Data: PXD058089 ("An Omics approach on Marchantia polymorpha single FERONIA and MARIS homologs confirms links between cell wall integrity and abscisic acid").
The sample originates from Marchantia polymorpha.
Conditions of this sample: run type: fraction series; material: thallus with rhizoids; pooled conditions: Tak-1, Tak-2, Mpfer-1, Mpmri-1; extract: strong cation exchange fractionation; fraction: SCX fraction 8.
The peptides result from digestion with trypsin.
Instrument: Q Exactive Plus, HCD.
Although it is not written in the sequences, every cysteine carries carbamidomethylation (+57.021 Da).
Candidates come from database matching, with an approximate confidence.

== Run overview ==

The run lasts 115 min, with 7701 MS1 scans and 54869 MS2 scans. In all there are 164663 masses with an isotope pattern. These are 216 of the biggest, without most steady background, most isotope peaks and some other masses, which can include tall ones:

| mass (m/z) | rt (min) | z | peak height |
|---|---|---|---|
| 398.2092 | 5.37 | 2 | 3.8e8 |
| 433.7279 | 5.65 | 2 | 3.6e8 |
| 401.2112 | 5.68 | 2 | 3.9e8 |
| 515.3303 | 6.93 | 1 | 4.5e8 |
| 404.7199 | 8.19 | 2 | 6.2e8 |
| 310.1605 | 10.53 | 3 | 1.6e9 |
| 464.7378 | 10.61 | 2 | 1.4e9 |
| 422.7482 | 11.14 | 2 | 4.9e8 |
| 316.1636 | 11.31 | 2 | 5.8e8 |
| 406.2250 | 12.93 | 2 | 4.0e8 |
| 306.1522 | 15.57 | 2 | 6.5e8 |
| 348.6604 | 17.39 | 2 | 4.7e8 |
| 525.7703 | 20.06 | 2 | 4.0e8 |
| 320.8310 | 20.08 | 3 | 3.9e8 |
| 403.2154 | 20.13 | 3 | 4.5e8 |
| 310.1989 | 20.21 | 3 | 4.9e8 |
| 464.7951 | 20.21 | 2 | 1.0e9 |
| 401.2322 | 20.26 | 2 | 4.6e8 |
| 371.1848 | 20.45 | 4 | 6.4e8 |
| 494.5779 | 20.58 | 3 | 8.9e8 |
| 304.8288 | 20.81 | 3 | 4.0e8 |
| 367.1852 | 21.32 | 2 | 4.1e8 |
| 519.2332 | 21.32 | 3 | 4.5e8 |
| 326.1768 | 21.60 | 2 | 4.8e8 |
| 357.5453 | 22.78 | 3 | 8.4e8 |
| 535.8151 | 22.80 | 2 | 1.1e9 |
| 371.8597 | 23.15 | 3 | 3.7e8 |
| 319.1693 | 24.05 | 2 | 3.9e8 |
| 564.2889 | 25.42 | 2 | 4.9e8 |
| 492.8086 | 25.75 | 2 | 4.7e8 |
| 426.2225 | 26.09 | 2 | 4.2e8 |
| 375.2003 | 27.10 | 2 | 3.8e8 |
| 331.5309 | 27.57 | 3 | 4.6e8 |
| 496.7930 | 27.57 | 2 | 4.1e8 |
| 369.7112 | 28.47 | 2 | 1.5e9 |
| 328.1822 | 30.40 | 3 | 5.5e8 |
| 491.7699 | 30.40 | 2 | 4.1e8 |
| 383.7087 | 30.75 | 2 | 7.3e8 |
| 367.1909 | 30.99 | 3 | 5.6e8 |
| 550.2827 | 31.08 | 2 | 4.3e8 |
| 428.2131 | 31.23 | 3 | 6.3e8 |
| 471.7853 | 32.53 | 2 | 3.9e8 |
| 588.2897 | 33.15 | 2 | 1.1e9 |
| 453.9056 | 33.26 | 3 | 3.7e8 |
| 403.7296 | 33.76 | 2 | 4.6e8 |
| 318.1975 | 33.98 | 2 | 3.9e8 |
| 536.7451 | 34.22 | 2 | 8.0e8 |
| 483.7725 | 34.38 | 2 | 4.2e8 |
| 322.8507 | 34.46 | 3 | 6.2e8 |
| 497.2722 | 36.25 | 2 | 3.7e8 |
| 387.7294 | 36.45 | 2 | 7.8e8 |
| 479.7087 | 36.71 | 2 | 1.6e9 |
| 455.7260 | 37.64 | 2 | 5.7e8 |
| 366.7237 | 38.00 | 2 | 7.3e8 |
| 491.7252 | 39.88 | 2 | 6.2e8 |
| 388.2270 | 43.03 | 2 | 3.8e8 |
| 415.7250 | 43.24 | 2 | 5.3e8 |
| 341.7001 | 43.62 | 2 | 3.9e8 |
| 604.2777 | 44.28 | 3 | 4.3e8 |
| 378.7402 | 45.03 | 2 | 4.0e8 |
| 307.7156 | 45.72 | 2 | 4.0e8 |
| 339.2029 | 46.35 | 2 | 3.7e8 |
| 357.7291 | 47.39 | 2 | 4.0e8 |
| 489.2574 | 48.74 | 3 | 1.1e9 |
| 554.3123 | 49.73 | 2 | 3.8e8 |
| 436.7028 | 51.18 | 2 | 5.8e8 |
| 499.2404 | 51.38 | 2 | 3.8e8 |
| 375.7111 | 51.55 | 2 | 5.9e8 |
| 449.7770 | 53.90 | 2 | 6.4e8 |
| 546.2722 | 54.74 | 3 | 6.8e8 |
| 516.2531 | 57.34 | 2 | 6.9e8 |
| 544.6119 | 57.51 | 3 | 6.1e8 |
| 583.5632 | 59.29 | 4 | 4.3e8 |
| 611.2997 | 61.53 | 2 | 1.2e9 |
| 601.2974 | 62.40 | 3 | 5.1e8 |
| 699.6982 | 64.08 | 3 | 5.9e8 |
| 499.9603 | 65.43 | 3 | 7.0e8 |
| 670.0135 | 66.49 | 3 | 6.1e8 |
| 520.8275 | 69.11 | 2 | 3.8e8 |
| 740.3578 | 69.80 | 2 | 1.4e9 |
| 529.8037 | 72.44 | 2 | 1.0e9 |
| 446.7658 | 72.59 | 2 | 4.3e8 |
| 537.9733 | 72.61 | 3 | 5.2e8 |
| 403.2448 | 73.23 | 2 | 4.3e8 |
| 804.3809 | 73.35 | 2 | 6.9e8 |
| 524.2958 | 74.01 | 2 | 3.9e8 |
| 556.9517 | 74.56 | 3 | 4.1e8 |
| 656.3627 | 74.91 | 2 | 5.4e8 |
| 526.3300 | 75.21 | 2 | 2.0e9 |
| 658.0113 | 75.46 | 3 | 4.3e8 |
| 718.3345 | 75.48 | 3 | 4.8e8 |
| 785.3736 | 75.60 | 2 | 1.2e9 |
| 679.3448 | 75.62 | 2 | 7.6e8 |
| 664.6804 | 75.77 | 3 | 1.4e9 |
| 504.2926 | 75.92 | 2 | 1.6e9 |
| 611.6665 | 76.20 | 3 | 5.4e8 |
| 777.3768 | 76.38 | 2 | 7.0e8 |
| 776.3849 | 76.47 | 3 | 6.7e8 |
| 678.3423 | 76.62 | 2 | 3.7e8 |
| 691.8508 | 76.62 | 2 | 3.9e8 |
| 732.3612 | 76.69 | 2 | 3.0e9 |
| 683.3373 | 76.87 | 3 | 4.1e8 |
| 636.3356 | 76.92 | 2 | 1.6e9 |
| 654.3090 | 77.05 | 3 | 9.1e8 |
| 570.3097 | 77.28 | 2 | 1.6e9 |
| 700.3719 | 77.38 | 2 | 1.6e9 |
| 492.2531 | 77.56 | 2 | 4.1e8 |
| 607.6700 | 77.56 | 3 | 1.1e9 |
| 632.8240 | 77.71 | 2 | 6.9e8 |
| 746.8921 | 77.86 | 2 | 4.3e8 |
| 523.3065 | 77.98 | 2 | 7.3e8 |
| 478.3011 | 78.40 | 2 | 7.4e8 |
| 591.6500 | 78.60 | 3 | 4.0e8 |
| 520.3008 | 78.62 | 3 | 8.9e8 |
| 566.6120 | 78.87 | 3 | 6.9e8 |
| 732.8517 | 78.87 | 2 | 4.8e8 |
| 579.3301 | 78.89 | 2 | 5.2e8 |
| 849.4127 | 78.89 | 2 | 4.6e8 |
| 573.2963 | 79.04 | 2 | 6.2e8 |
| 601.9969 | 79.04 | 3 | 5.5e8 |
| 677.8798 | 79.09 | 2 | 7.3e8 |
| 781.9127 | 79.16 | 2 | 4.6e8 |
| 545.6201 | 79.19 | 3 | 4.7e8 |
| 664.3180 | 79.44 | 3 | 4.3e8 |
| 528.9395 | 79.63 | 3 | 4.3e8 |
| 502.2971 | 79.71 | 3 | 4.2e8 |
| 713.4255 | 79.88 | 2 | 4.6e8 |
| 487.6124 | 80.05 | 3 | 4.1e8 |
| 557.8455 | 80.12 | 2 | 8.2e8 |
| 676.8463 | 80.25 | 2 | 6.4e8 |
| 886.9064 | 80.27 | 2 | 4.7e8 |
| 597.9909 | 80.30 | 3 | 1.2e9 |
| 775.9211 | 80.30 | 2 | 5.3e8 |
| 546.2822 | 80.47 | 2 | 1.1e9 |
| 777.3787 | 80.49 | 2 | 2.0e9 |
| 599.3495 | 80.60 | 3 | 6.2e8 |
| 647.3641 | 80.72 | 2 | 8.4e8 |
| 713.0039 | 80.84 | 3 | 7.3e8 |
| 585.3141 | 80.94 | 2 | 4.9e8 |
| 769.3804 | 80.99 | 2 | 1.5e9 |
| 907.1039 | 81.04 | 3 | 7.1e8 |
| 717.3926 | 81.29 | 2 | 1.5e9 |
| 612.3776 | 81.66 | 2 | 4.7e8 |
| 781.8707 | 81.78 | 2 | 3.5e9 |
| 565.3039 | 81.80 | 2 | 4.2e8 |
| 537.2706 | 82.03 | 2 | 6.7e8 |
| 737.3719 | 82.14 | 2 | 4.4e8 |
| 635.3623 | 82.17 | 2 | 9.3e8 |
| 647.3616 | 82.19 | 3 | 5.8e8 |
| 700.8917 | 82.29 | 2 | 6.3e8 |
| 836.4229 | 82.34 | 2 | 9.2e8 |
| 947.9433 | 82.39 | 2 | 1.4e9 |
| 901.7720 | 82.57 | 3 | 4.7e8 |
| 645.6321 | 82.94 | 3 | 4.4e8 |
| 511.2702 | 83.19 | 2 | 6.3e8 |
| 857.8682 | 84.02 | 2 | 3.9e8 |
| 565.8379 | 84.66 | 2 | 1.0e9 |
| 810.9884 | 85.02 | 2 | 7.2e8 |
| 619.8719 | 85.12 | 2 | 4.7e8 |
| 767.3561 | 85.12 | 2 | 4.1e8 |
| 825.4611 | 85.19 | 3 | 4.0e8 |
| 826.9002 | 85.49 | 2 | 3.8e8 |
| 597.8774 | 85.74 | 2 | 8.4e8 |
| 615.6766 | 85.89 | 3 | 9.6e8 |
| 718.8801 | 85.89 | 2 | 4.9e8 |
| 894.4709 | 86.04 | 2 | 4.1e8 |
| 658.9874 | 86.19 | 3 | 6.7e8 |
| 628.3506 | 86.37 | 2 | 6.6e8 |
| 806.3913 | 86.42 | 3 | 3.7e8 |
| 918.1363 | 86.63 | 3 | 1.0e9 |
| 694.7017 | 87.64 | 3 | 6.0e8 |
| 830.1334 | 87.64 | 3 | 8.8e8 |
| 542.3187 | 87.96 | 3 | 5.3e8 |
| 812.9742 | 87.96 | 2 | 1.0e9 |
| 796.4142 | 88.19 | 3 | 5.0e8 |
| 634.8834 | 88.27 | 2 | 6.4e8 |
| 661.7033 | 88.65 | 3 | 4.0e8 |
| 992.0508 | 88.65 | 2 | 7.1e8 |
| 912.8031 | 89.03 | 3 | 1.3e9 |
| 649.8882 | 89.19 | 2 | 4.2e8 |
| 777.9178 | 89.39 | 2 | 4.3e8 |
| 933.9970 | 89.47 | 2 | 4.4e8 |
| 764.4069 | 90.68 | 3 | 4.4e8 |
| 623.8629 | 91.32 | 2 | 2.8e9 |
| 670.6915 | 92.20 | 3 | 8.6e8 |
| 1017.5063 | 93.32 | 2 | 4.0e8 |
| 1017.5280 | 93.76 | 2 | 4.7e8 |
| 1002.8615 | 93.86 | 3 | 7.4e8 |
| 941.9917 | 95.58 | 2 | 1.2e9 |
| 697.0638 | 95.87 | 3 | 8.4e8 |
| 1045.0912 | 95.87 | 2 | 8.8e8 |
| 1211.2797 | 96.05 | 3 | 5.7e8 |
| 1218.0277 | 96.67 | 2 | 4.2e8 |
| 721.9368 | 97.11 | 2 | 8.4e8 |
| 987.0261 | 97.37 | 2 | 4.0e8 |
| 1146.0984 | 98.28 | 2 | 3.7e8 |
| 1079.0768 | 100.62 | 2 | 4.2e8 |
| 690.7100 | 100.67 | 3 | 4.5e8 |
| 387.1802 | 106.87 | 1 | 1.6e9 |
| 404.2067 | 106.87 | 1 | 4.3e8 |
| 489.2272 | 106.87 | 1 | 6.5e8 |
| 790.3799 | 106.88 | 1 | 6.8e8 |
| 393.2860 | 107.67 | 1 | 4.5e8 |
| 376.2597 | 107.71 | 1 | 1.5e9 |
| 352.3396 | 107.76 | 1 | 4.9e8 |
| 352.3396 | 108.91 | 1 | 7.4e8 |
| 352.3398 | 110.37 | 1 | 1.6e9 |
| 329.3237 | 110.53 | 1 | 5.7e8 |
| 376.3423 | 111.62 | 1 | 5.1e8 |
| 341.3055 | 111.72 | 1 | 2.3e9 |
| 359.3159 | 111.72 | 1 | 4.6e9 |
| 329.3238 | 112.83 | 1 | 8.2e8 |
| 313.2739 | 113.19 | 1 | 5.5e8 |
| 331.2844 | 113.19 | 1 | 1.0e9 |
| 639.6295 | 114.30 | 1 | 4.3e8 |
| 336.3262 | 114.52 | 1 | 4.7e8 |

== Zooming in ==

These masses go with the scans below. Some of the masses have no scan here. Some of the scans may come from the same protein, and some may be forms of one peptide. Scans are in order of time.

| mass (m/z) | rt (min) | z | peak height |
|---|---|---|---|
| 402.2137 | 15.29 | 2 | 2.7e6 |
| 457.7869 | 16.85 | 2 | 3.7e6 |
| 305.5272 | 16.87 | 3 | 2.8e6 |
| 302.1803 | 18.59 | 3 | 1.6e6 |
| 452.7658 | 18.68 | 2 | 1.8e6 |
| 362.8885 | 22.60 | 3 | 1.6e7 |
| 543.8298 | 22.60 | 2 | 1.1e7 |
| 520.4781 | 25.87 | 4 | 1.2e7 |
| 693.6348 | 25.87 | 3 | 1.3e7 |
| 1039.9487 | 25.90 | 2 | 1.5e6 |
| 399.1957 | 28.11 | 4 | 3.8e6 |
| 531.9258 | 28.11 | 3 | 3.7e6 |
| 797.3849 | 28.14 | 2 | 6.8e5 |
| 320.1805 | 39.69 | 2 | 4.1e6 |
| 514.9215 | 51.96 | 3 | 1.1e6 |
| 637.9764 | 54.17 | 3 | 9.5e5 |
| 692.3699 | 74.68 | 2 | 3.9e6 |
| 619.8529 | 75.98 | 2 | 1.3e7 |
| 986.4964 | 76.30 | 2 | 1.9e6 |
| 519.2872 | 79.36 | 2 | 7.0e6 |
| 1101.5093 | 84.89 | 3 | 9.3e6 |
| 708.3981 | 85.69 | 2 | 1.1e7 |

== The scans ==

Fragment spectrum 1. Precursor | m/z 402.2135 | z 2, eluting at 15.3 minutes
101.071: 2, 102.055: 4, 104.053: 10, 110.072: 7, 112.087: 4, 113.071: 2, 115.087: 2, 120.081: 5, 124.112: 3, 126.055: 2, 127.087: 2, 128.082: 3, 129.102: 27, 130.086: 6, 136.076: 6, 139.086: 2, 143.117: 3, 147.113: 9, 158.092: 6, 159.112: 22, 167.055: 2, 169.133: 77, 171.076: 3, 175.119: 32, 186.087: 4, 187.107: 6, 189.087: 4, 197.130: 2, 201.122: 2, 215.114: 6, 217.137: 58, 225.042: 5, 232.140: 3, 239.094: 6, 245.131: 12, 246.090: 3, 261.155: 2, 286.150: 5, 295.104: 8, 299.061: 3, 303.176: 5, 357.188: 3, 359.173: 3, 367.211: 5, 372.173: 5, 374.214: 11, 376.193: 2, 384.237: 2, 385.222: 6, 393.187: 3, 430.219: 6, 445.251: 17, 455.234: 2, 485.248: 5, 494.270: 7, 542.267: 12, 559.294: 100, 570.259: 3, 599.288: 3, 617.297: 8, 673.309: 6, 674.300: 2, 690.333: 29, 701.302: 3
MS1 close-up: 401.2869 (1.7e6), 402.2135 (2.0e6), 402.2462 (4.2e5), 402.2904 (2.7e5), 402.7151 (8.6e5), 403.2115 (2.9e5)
Hits:
* LMNAAQR (confident)
Source protein: N-acetyltransferase domain-containing protein (AXG93_1040s1200, A0A176VI34)
Peaks accounted for:
- 101.071: imm. Q
- 104.053: imm. M
- 112.087: imm. R-17
- 158.092: y1-17
- 175.119: y1
- 186.087: internal-NA
- 217.137: a2
- 245.131: b2
- 246.090: internal-MN
- 286.150: y2-17
- 303.176: y2
- 357.188: y3-17
- 359.173: b3
- 374.214: y3
- 445.251: y4
- 542.267: y5-17
- 559.294: y5
- 673.309: y6-17
- 690.333: y6

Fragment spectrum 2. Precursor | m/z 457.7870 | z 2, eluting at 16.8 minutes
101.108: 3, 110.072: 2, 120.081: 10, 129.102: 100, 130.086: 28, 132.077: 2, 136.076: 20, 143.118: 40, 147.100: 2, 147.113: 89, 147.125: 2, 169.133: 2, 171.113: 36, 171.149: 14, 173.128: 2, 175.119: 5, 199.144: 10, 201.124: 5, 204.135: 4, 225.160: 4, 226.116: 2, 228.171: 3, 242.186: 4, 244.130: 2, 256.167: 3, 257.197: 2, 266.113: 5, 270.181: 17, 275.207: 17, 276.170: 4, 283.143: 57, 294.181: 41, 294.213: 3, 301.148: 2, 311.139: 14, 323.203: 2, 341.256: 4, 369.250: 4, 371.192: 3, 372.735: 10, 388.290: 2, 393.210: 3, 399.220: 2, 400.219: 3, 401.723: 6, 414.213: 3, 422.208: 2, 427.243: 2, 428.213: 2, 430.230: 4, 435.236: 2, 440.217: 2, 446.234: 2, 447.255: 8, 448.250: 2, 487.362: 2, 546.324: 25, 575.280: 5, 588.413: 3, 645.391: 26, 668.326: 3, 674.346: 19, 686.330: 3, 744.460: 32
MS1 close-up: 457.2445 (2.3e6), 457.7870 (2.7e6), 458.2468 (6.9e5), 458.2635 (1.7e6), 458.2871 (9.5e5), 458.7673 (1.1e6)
Hits:
* AVVVVGDKK (confident)
Source protein: Small ribosomal subunit protein uS5c (AXG93_4346s1010, A0A176WU79)
Peaks accounted for:
- 101.108: imm. K
- 129.102: y1-18
- 130.086: y1-17
- 143.118: a2
- 147.113: y1
- 171.113: b2
- 171.149: internal-VV-28
- 199.144: internal-VV
- 242.186: a3
- 244.130: internal-DK
- 256.167: internal-VVG
- 257.197: y2-18
- 270.181: b3
- 275.207: y2
- 301.148: internal-GDK
- 323.203: y6^2
- 341.256: a4
- 369.250: b4
- 371.192: internal-VVGD
- 372.735: y7^2
- 400.219: internal-VGDK
- 430.230: y4-17
- 447.255: y4
- 546.324: y5
- 645.391: y6
- 744.460: y7

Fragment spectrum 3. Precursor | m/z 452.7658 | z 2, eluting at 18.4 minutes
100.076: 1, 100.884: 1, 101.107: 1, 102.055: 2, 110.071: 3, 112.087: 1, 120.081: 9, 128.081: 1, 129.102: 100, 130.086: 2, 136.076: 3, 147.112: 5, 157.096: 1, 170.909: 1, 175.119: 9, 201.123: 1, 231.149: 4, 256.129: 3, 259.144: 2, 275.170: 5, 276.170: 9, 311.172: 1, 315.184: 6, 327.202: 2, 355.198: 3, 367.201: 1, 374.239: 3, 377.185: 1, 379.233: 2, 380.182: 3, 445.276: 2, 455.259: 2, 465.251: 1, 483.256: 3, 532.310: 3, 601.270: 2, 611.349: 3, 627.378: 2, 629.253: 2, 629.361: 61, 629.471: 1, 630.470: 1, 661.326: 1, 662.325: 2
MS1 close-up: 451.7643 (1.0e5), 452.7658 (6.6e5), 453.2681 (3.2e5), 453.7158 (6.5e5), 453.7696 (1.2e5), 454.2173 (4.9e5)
Hits:
* FKPSAVGAK (confident)
Source protein: Uncharacterized protein (AXG93_509s1020, A0A679DY22)
Peaks accounted for:
- 101.107: imm. K
- 120.081: imm. F
- 129.102: y1-18
- 130.086: y1-17
- 147.112: y1
- 157.096: internal-VG
- 201.123: y2-17
- 256.129: internal-PSA
- 259.144: b2-17
- 275.170: y3
- 276.170: b2
- 315.184: y7^2
- 355.198: internal-PSAV
- 374.239: y4
- 379.233: y8^2
- 445.276: y5
- 483.256: internal-PSAVGA
- 532.310: y6
- 611.349: y7-18
- 629.361: y7

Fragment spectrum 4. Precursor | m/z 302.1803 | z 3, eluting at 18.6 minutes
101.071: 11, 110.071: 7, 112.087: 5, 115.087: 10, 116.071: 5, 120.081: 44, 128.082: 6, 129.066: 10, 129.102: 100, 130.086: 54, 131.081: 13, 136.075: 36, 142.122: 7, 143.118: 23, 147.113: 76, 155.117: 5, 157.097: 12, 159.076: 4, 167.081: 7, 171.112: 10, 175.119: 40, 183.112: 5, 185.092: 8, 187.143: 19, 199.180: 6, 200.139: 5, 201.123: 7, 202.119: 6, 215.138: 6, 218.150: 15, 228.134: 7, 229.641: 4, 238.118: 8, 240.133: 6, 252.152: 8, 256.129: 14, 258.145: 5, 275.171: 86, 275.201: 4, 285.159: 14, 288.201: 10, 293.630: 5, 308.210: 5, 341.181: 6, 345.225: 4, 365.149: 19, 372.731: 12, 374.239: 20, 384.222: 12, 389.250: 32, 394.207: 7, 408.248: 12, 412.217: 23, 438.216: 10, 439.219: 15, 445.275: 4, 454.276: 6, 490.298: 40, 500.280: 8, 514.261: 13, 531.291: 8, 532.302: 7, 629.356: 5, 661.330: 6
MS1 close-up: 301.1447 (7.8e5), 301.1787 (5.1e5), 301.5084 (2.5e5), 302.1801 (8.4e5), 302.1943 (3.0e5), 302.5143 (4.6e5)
Same neutral mass as scan 3, at another charge and at about the same time. The peaks in common include scan 3's y1, y3, y4, y5, y6 and y7.
Hits:
* FKPSAVGAK (confident)
Source protein: Uncharacterized protein (AXG93_509s1020, A0A679DY22)
Peaks accounted for:
- 120.081: imm. F
- 129.102: y1-18
- 130.086: y1-17
- 147.113: y1
- 200.139: y2-18
- 201.123: y2-17
- 218.150: y2
- 228.134: internal-AVG
- 238.118: internal-PSA-18
- 256.129: internal-PSA
- 258.145: y3-17
- 275.171: y3
- 345.225: a3
- 374.239: y4
- 384.222: internal-KPSA
- 412.217: internal-PSAVG
- 445.275: y5
- 514.261: b5-17
- 531.291: b5
- 532.302: y6
- 629.356: y7

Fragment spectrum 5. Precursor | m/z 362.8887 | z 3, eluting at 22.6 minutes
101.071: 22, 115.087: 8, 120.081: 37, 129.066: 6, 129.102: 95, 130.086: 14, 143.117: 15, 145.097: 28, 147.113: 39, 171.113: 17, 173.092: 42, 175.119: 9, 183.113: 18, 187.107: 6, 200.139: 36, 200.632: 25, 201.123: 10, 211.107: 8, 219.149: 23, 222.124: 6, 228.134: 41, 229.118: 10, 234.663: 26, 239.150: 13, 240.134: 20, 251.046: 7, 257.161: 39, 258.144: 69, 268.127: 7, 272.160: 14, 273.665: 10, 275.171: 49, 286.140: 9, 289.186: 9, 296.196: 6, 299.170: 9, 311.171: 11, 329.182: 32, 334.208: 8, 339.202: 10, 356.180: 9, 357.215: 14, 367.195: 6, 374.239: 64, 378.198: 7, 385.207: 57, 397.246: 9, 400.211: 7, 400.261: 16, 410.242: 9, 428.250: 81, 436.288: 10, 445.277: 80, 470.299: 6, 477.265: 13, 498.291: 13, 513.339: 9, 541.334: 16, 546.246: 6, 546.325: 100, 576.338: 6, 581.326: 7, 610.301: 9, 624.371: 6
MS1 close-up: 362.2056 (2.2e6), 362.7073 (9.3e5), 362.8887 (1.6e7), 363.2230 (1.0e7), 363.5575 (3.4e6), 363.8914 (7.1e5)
Hits:
* AKEVITAVQK (confident)
Source protein: Small ribosomal subunit protein uS5c (AXG93_4346s1010, A0A176WU79)
Peaks accounted for:
- 101.071: imm. Q
- 129.102: y1-18
- 130.086: y1-17
- 143.117: internal-AV-28
- 145.097: internal-TA-28
- 147.113: y1
- 171.113: internal-AV
- 173.092: internal-TA
- 183.113: b2-17
- 200.139: b2
- 201.123: internal-EV-28
- 211.107: internal-EV-18
- 228.134: internal-VQ
- 229.118: internal-EV
- 257.161: y2-18
- 258.144: y2-17
- 272.160: internal-TAV
- 273.665: y5^2
- 275.171: y2
- 299.170: internal-AVQ
- 311.171: b3-18
- 329.182: b3
- 357.215: b7^2
- 374.239: y3
- 410.242: b4-18
- 428.250: b4
- 445.277: y4
- 470.299: internal-KEVI
- 513.339: a5
- 541.334: b5
- 546.325: y5
- 624.371: b6-18

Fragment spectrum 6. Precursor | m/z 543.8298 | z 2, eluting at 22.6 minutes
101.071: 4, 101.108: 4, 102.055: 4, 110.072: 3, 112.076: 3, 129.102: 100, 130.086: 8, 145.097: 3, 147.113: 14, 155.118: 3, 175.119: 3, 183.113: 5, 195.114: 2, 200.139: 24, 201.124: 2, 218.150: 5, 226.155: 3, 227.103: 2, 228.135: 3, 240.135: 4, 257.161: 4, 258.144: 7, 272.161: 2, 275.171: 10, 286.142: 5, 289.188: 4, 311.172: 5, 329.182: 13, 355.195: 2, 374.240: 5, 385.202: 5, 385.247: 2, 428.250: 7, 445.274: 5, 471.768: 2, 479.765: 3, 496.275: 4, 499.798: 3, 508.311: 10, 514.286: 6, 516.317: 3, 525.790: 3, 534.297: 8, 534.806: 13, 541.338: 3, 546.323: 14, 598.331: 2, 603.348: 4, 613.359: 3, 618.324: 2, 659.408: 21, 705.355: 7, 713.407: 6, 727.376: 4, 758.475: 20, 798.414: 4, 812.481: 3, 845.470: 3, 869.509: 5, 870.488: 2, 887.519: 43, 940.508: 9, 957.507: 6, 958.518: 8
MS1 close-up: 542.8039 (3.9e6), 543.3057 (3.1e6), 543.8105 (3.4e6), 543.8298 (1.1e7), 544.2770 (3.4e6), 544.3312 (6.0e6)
The same neutral mass as scan 5, at another charge and at about the same time. The peaks in common include scan 5's b3, b4, b5, y1, y2, y3, y4 and y5.
Hits:
* AKEVITAVQK (confident)
Source protein: Small ribosomal subunit protein uS5c (AXG93_4346s1010, A0A176WU79)
Peaks accounted for:
- 101.071: imm. Q
- 101.108: imm. K
- 102.055: imm. E
- 129.102: y1-18
- 130.086: y1-17
- 147.113: y1
- 183.113: b2-17
- 200.139: b2
- 228.135: internal-VQ
- 257.161: y2-18
- 258.144: y2-17
- 272.161: internal-TAV
- 275.171: y2
- 311.172: b3-18
- 329.182: b3
- 374.240: y3
- 428.250: b4
- 445.274: y4
- 499.798: y9-17^2
- 508.311: y9^2
- 541.338: b5
- 546.323: y5
- 659.408: y6
- 758.475: y7
- 812.481: b8
- 869.509: y8-18
- 870.488: y8-17
- 887.519: y8
Likely co-fragmented peptide: LRQEAEAQSTEVNR, 3+, precursor 544.28. Ions: y1 175.119, b5 598.331, y6 705.355, b6 727.376, b7 798.414

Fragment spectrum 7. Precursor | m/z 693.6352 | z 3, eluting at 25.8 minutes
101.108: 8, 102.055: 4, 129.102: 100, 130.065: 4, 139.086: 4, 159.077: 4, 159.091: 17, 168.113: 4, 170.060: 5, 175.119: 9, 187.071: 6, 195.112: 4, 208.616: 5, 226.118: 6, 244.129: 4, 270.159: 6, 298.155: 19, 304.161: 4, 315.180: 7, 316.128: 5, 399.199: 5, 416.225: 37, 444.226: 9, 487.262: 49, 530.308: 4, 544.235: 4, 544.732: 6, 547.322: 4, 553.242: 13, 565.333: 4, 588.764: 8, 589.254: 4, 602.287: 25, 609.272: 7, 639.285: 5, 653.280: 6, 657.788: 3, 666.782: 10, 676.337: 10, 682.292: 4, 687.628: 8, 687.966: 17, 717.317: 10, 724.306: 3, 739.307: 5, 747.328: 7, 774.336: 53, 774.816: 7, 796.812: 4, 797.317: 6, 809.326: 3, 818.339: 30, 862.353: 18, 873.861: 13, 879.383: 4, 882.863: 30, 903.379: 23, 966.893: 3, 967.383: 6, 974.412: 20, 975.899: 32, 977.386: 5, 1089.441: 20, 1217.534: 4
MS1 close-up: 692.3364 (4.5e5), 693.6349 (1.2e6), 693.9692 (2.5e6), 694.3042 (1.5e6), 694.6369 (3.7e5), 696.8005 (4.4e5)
Hits:
* KWESTDDKDAEGDDAPSGR (confident)
Source protein: Small ribosomal subunit protein uS5c (AXG93_4346s1010, A0A176WU79)
Peaks accounted for:
- 101.108: a1
- 102.055: imm. E
- 159.077: internal-DA-28
- 159.091: imm. W
- 175.119: y1
- 187.071: internal-DA
- 208.616: y4^2
- 244.129: internal-DK
- 298.155: b2-17
- 315.180: b2
- 316.128: internal-WE
- 399.199: y4-17
- 416.225: y4
- 444.226: b3
- 487.262: y5
- 544.235: b9-18^2
- 544.732: b9-17^2
- 553.242: b9^2
- 588.764: b10^2
- 602.287: y6
- 609.272: y12^2
- 653.280: b11^2
- 657.788: y13-18^2
- 666.782: y13^2
- 687.628: parent-18^3
- 687.966: parent-17^3
- 717.317: y7
- 724.306: y14^2
- 739.307: b13^2
- 747.328: b6
- 774.336: y8
- 774.816: y15^2
- 796.812: b14^2
- 797.317: b14^2 13C
- 809.326: y16-18^2
- 818.339: y16^2
- 862.353: b7
- 873.861: y17-18^2
- 882.863: y17^2
- 903.379: y9
- 966.893: y18-18^2
- 967.383: y18-17^2
- 974.412: y10
- 975.899: y18^2
- 1089.441: y11
- 1217.534: y12

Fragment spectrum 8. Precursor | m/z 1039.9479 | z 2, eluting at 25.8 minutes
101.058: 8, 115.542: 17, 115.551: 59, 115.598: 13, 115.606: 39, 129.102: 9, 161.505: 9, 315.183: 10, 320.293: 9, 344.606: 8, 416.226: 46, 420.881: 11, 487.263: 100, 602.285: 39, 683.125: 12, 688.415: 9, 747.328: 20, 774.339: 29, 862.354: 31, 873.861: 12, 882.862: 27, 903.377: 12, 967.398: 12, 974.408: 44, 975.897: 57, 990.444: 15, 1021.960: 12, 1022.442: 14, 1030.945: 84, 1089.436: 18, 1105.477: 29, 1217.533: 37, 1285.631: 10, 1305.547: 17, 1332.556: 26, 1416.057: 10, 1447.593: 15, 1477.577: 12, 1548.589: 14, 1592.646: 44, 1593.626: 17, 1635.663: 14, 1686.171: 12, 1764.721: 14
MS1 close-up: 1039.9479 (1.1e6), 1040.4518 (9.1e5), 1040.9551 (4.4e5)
Same neutral mass as scan 7, at another charge and at about the same time. Recurring here: scan 7's y6, y8, y9, y10, y11, y12, y17^2 and y18^2.
Hits:
* KWESTDDKDAEGDDAPSGR (confident)
Source protein: Small ribosomal subunit protein uS5c (AXG93_4346s1010, A0A176WU79)
Peaks accounted for:
- 315.183: b2
- 416.226: y4
- 487.263: y5
- 602.285: y6
- 747.328: b6
- 774.339: y8
- 862.354: b7
- 873.861: y17-18^2
- 882.862: y17^2
- 903.377: y9
- 967.398: y18-17^2
- 974.408: y10
- 975.897: y18^2
- 990.444: b8
- 1030.945: parent-18^2
- 1089.436: y11
- 1105.477: b9
- 1217.533: y12
- 1305.547: b11
- 1332.556: y13
- 1447.593: y14
- 1592.646: b14
- 1635.663: y16
- 1764.721: y17

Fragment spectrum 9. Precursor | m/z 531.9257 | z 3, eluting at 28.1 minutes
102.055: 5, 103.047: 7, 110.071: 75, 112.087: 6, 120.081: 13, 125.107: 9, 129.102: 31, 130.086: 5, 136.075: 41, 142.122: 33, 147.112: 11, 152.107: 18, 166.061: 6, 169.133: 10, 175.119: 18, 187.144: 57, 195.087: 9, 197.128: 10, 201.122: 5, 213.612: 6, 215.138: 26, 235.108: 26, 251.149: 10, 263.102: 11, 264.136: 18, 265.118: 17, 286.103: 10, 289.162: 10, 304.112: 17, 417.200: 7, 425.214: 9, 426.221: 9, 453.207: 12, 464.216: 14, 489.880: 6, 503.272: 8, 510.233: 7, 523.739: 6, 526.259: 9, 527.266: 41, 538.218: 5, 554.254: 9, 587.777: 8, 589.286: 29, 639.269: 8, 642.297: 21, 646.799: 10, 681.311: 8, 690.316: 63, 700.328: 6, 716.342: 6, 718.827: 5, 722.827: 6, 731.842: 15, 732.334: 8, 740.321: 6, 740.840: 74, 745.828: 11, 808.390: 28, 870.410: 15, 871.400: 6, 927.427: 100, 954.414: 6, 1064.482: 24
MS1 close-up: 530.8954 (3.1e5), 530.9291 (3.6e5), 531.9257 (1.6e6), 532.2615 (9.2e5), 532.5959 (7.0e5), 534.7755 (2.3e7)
Hits:
* LTSDIHGEVDTHNR (confident)
Source protein: t-SNARE coiled-coil homology domain-containing protein (AXG93_291s1060, A0A176VIR8)
Peaks accounted for:
- 102.055: imm. E
- 110.071: imm. H
- 112.087: imm. R-17
- 175.119: y1
- 187.144: a2
- 195.087: internal-HG
- 197.128: b2-18
- 213.612: y3^2
- 215.138: b2
- 251.149: internal-IH
- 264.136: y4^2
- 286.103: internal-TSD-18
- 289.162: y2
- 304.112: internal-TSD
- 417.200: b4
- 426.221: y3
- 453.207: internal-SDIH
- 464.216: y8^2
- 510.233: y4-17
- 523.739: y9-18^2
- 527.266: y4
- 589.286: y10^2
- 642.297: y5
- 646.799: y11^2
- 681.311: y12-18^2
- 690.316: y12^2
- 731.842: y13-18^2
- 732.334: y13-17^2
- 740.840: y13^2
- 870.410: y7
- 927.427: y8
- 1064.482: y9

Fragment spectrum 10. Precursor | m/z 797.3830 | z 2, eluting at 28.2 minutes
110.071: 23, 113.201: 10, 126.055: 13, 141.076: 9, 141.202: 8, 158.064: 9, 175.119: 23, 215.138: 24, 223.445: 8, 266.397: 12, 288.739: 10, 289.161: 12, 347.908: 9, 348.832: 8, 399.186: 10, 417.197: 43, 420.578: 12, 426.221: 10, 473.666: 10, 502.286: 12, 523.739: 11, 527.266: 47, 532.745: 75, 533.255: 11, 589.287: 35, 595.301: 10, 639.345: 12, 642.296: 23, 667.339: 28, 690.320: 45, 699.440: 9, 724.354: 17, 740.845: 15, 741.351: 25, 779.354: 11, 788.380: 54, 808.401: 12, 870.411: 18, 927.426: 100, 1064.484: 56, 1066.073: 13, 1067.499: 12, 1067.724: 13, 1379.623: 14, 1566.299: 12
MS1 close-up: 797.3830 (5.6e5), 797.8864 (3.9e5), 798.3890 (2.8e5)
The same neutral mass as scan 9, in a different charge state and at about the same time. Shared peaks include scan 9's y4, y5, y7, y8, y9, y10^2, y12^2 and y13^2.
Hits:
* LTSDIHGEVDTHNR (confident)
Source protein: t-SNARE coiled-coil homology domain-containing protein (AXG93_291s1060, A0A176VIR8)
Peaks accounted for:
- 110.071: imm. H
- 175.119: y1
- 215.138: b2
- 289.161: y2
- 399.186: b4-18
- 417.197: b4
- 426.221: y3
- 523.739: y9-18^2
- 527.266: y4
- 532.745: y9^2
- 589.287: y10^2
- 639.345: a6
- 642.296: y5
- 667.339: b6
- 690.320: y12^2
- 724.354: b7
- 740.845: y13^2
- 741.351: y6
- 788.380: parent-18^2
- 870.411: y7
- 927.426: y8
- 1064.484: y9
- 1067.499: b10
- 1379.623: y12

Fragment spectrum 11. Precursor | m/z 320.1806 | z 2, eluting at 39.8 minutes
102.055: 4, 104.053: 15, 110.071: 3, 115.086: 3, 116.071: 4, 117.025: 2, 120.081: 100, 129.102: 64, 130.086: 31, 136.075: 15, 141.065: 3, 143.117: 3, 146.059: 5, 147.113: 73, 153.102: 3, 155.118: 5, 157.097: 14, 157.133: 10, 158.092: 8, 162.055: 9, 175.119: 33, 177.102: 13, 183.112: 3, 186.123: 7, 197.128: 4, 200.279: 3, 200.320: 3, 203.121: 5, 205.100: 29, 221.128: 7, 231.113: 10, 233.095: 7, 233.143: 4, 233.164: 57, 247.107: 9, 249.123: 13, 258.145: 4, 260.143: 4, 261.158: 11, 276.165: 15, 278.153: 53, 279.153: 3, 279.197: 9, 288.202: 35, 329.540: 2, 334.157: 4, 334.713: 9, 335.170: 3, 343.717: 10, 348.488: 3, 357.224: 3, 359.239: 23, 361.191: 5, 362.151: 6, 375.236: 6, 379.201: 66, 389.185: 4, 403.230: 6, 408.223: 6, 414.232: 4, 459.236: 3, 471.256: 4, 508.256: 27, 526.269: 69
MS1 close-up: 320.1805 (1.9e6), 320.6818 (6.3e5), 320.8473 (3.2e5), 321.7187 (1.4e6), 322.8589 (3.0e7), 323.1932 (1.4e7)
Hits: no confident match

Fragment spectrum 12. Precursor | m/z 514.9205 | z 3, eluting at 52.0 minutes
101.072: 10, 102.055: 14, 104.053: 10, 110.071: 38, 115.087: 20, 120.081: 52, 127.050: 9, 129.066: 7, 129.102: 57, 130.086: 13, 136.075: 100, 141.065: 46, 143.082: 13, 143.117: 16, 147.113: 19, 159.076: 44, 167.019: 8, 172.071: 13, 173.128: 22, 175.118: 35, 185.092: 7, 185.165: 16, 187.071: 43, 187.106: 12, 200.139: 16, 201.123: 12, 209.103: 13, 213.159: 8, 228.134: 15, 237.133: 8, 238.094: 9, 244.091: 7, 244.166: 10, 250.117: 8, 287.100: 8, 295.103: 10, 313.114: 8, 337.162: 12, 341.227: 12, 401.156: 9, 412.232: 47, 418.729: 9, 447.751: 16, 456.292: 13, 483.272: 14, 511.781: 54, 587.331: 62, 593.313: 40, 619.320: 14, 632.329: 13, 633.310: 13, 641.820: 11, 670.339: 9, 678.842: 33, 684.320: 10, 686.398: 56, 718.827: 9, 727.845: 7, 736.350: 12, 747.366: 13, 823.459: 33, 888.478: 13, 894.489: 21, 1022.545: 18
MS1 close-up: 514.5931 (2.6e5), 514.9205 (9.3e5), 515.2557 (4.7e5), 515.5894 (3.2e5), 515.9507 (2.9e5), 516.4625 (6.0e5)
Hits:
* ADGNYGAAHVMLRPA (confident)
Source protein: Small ribosomal subunit protein uS5c (AXG93_4346s1010, A0A176WU79)
Peaks accounted for:
- 101.072: internal-GA-28
- 104.053: imm. M
- 110.071: imm. H
- 115.087: internal-AA-28
- 129.066: internal-GA
- 136.075: imm. Y
- 143.082: internal-AA
- 159.076: a2
- 172.071: internal-GN
- 187.071: b2
- 187.106: y2
- 209.103: internal-AH
- 237.133: internal-HV
- 244.091: b3
- 287.100: internal-DGN
- 337.162: internal-GAAH
- 412.232: y7^2
- 447.751: y8^2
- 456.292: y4
- 483.272: y9^2
- 511.781: y10^2
- 587.331: y5
- 593.313: y11^2
- 641.820: y12-17^2
- 670.339: y13-17^2
- 678.842: y13^2
- 686.398: y6
- 718.827: b14-17^2
- 727.845: y14-17^2
- 736.350: y14^2
- 823.459: y7
- 894.489: y8
- 1022.545: y10

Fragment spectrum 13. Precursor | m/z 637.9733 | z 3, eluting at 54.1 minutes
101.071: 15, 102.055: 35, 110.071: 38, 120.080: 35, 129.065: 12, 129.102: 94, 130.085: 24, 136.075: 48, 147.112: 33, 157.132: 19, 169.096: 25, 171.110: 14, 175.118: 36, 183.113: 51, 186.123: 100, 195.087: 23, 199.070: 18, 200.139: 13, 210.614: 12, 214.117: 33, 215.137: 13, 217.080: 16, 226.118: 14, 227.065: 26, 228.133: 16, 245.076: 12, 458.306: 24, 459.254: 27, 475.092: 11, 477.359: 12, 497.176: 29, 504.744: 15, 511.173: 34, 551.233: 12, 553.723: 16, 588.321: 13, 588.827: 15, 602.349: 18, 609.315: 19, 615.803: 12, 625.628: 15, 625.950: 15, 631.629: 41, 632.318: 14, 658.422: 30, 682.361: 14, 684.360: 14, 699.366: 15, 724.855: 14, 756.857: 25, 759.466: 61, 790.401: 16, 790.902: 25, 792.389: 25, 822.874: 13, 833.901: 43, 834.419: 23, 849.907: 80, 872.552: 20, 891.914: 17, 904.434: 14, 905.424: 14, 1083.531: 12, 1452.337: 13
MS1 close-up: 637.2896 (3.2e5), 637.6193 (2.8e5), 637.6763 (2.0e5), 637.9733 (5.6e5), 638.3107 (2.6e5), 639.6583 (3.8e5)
Hits:
* EDSSECHGHITSLAVLR picked at isotope +1 (confident)
Source protein: N-acetyltransferase domain-containing protein (AXG93_1040s1200, A0A176VI34)
Peaks accounted for:
- 102.055: a1
- 110.071: imm. H
- 175.118: y1
- 217.080: a2
- 227.065: b2-18
- 245.076: b2
- 458.306: y4
- 511.173: b9-18^2
- 602.349: y11^2
- 631.629: parent-18^3
- 658.422: y6
- 682.361: y12^2
- 759.466: y7
- 790.401: y14^2
- 790.902: y14^2 13C
- 872.552: y8

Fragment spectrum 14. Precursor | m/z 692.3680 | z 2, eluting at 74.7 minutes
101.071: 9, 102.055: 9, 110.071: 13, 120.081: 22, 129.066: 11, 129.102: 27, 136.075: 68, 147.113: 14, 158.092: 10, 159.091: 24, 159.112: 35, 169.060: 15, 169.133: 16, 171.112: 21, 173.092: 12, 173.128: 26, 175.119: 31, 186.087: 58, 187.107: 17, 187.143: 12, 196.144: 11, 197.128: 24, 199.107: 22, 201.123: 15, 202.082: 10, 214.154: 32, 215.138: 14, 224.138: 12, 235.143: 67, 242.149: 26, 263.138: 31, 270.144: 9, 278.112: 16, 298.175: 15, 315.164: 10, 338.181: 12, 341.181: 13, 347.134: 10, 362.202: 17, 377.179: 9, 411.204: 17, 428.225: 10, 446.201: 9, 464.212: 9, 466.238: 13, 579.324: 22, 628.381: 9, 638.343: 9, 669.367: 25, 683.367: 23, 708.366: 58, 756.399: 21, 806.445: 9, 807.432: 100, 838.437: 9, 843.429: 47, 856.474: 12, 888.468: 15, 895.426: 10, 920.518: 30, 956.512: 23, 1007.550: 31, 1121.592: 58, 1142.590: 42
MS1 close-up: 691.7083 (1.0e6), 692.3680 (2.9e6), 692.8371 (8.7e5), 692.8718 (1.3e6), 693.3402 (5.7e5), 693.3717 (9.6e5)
Hits:
* VYNSLVELQYR (confident)
Source protein: Uncharacterized protein (AXG93_509s1020, A0A679DY22)
Peaks accounted for:
- 101.071: imm. Q
- 102.055: imm. E
- 136.075: imm. Y
- 158.092: y1-17
- 173.128: internal-SL-28
- 175.119: y1
- 201.123: internal-SL
- 202.082: internal-NS
- 214.154: internal-LQ-28
- 235.143: a2
- 242.149: internal-LQ
- 263.138: b2
- 278.112: internal-YN
- 315.164: internal-NSL
- 338.181: y2
- 377.179: b3
- 446.201: b4-18
- 464.212: b4
- 466.238: y3
- 579.324: y4
- 708.366: y5
- 807.432: y6
- 920.518: y7
- 1007.550: y8
- 1121.592: y9

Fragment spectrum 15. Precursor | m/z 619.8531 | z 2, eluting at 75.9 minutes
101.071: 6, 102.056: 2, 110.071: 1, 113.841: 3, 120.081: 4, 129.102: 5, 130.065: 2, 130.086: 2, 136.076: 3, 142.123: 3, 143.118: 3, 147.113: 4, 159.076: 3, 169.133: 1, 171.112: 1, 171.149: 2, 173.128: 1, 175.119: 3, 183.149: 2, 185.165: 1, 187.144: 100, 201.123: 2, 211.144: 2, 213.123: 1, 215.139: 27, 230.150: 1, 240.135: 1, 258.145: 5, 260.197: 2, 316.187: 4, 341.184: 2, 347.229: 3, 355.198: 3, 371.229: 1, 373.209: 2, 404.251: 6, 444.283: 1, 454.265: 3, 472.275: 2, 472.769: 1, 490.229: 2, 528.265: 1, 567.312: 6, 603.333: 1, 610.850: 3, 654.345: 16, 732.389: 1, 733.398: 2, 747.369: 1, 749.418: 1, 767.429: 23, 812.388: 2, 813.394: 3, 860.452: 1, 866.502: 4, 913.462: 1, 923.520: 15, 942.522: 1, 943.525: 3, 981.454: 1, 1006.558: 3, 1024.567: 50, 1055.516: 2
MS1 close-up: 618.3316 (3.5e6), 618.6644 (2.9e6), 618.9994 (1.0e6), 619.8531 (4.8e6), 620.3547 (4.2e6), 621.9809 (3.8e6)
Hits:
* TITGVLSYGSLK (confident)
Source protein: DUF538 domain-containing protein (AXG93_285s1390, A0A176VSZ7)
Peaks accounted for:
- 129.102: y1-18
- 130.086: y1-17
- 136.076: imm. Y
- 147.113: y1
- 159.076: internal-TG
- 173.128: internal-LS-28
- 187.144: a2
- 201.123: internal-LS
- 215.139: b2
- 240.135: internal-TGV-18
- 258.145: internal-TGV
- 260.197: y2
- 316.187: b3
- 347.229: y3
- 355.198: b4-18
- 371.229: internal-ITGV
- 373.209: b4
- 404.251: y4
- 444.283: a5
- 454.265: b5-18
- 472.275: b5
- 567.312: y5
- 610.850: parent-18^2
- 654.345: y6
- 749.418: y7-18
- 767.429: y7
- 866.502: y8
- 923.520: y9
- 1006.558: y10-18
- 1024.567: y10

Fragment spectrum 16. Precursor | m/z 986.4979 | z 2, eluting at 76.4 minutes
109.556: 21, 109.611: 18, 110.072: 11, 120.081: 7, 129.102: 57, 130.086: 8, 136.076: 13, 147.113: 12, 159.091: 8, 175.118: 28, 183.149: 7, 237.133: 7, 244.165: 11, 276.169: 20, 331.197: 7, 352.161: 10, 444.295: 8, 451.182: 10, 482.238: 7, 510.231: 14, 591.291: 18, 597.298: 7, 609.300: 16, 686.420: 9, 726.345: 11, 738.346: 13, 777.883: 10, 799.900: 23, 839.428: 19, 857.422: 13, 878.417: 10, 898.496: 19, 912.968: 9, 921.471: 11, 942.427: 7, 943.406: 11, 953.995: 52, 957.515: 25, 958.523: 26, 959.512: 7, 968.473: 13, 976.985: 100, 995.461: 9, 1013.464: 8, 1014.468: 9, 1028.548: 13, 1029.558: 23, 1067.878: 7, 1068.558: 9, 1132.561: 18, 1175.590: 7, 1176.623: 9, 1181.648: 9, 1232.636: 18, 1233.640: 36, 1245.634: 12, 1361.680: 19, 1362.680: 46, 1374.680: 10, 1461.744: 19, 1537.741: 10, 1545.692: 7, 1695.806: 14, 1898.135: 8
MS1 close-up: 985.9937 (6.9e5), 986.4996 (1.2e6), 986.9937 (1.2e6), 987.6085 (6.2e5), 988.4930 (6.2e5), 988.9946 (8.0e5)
Hits: none found

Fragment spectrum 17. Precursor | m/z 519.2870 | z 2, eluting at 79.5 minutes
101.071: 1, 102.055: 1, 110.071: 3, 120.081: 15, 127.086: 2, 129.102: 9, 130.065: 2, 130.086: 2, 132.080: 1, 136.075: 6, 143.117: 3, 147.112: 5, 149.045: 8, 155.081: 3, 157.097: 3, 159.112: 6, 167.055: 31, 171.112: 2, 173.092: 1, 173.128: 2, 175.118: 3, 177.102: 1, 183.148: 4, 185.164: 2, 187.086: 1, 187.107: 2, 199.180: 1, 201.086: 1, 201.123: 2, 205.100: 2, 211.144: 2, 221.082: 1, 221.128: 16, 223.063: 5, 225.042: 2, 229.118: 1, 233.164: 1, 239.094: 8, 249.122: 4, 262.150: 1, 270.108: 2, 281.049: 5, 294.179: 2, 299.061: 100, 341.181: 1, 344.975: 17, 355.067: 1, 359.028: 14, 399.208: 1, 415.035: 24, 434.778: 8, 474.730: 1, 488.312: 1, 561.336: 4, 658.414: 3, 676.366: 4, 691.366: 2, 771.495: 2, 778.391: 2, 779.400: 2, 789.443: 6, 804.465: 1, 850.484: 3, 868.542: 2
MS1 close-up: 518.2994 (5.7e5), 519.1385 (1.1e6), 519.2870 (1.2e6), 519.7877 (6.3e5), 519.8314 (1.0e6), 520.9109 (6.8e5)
Hits:
* TFIDGPIFK (confident)
Source protein: Elongator complex protein 2 (AXG93_1847s1490, A0A176VFK8)
Peaks accounted for:
- 120.081: imm. F
- 129.102: y1-18
- 130.086: y1-17
- 147.112: y1
- 221.128: a2
- 249.122: b2
- 294.179: y2
- 561.336: y5
- 676.366: y6
- 789.443: y7

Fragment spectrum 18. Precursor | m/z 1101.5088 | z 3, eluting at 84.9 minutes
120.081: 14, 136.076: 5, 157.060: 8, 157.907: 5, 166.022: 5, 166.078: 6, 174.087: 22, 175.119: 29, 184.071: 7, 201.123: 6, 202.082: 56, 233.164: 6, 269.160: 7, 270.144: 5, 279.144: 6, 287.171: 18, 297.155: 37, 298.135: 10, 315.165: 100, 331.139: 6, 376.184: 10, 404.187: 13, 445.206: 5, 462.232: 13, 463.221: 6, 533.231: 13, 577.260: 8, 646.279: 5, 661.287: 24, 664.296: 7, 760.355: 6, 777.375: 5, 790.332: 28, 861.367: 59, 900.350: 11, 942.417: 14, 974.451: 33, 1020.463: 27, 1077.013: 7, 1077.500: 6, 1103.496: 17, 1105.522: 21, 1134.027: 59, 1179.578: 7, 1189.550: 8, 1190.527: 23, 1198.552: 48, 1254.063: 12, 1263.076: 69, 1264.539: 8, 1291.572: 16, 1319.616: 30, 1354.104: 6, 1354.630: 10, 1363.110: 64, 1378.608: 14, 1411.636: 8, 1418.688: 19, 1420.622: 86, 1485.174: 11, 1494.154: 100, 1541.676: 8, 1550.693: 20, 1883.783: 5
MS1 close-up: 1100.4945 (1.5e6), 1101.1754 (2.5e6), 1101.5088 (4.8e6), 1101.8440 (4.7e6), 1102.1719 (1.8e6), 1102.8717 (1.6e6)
Hits:
* NSLFDSLEEGGLRPASSYSTSEIAEQENDR picked at isotope +1 (confident)
Source protein: t-SNARE coiled-coil homology domain-containing protein (AXG93_291s1060, A0A176VIR8)
Peaks accounted for:
- 120.081: imm. F
- 136.076: imm. Y
- 174.087: a2
- 175.119: y1
- 184.071: b2-18
- 201.123: internal-SL
- 202.082: b2
- 287.171: a3
- 297.155: b3-18
- 298.135: b3-17
- 315.165: b3
- 376.184: internal-LFD
- 404.187: y3
- 445.206: b4-17
- 462.232: b4
- 463.221: internal-SLFD
- 533.231: y4
- 577.260: b5
- 661.287: y5
- 664.296: b6
- 760.355: b7-17
- 777.375: b7
- 790.332: y6
- 861.367: y7
- 942.417: y17^2
- 974.451: y8
- 1020.463: y18^2
- 1077.013: y19^2
- 1103.496: y9
- 1105.522: y20^2
- 1134.027: y21^2
- 1189.550: y22-18^2
- 1190.527: y10
- 1198.552: y22^2
- 1254.063: y23-18^2
- 1263.076: y23^2
- 1291.572: y11
- 1319.616: y24^2
- 1354.104: y25-18^2
- 1354.630: y25-17^2
- 1363.110: y25^2
- 1378.608: y12
- 1411.636: y26-18^2
- 1418.688: b13
- 1420.622: y26^2
- 1485.174: y27-18^2
- 1494.154: y27^2
- 1541.676: y13

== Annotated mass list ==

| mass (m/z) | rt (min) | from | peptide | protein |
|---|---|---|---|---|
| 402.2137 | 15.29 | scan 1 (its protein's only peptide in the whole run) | LMNAAQR | N-acetyltransferase domain-containing protein (A0A176VI34) (rests on one peptide) |
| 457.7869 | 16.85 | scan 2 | AVVVVGDKK | Small ribosomal subunit protein uS5c (A0A176WU79) |
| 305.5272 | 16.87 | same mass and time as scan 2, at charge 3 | AVVVVGDKK | Small ribosomal subunit protein uS5c (A0A176WU79) |
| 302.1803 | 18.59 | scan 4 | FKPSAVGAK | Uncharacterized protein (A0A679DY22) |
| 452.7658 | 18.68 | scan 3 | FKPSAVGAK | Uncharacterized protein (A0A679DY22) |
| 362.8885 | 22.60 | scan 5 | AKEVITAVQK | Small ribosomal subunit protein uS5c (A0A176WU79) |
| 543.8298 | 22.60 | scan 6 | AKEVITAVQK | Small ribosomal subunit protein uS5c (A0A176WU79) |
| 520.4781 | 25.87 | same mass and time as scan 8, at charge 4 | KWESTDDKDAEGDDAPSGR | Small ribosomal subunit protein uS5c (A0A176WU79) |
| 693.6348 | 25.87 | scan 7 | KWESTDDKDAEGDDAPSGR | Small ribosomal subunit protein uS5c (A0A176WU79) |
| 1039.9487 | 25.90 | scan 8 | KWESTDDKDAEGDDAPSGR | Small ribosomal subunit protein uS5c (A0A176WU79) |
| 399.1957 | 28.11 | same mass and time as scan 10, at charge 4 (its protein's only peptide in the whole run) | LTSDIHGEVDTHNR | t-SNARE coiled-coil homology domain-containing protein (A0A176VIR8) (rests on one peptide) |
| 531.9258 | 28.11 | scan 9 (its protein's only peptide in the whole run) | LTSDIHGEVDTHNR | t-SNARE coiled-coil homology domain-containing protein (A0A176VIR8) (rests on one peptide) |
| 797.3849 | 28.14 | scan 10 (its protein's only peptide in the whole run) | LTSDIHGEVDTHNR | t-SNARE coiled-coil homology domain-containing protein (A0A176VIR8) (rests on one peptide) |
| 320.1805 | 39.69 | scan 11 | unknown | - |
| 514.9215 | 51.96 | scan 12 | ADGNYGAAHVMLRPA | Small ribosomal subunit protein uS5c (A0A176WU79) |
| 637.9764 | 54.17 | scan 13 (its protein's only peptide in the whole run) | EDSSECHGHITSLAVLR picked at isotope +1 | N-acetyltransferase domain-containing protein (A0A176VI34) (rests on one peptide) |
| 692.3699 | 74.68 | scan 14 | VYNSLVELQYR | Uncharacterized protein (A0A679DY22) |
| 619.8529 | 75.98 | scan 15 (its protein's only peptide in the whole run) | TITGVLSYGSLK | DUF538 domain-containing protein (A0A176VSZ7) (rests on one peptide) |
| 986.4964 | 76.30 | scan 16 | unknown | - |
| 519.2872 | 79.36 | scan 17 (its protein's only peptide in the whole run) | TFIDGPIFK | Elongator complex protein 2 (A0A176VFK8) (rests on one peptide) |
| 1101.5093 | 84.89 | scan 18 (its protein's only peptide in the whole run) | NSLFDSLEEGGLRPASSYSTSEIAEQENDR picked at isotope +1 | t-SNARE coiled-coil homology domain-containing protein (A0A176VIR8) (rests on one peptide) |
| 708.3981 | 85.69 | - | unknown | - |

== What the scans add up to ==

- Scans 1 and 13: 2 peptides of N-acetyltransferase domain-containing protein (AXG93_1040s1200, A0A176VI34). These scans cover residues 138-154 and 165-171 of its 314 residues.
- Scans 2, 5, 6, 7, 8 and 12: 4 peptides of Small ribosomal subunit protein uS5c (AXG93_4346s1010, A0A176WU79). These scans cover residues 110-128, 179-187, 197-206 and 230-244 of its 311 residues.
- Scans 3, 4 and 14: 2 peptides of Uncharacterized protein (AXG93_509s1020, A0A679DY22). These scans cover residues 76-86 and 250-258 of its 373 residues.
- Scans 9, 10 and 18: 2 peptides of t-SNARE coiled-coil homology domain-containing protein (AXG93_291s1060, A0A176VIR8). These scans cover residues 77-106 and 121-134 of its 188 residues.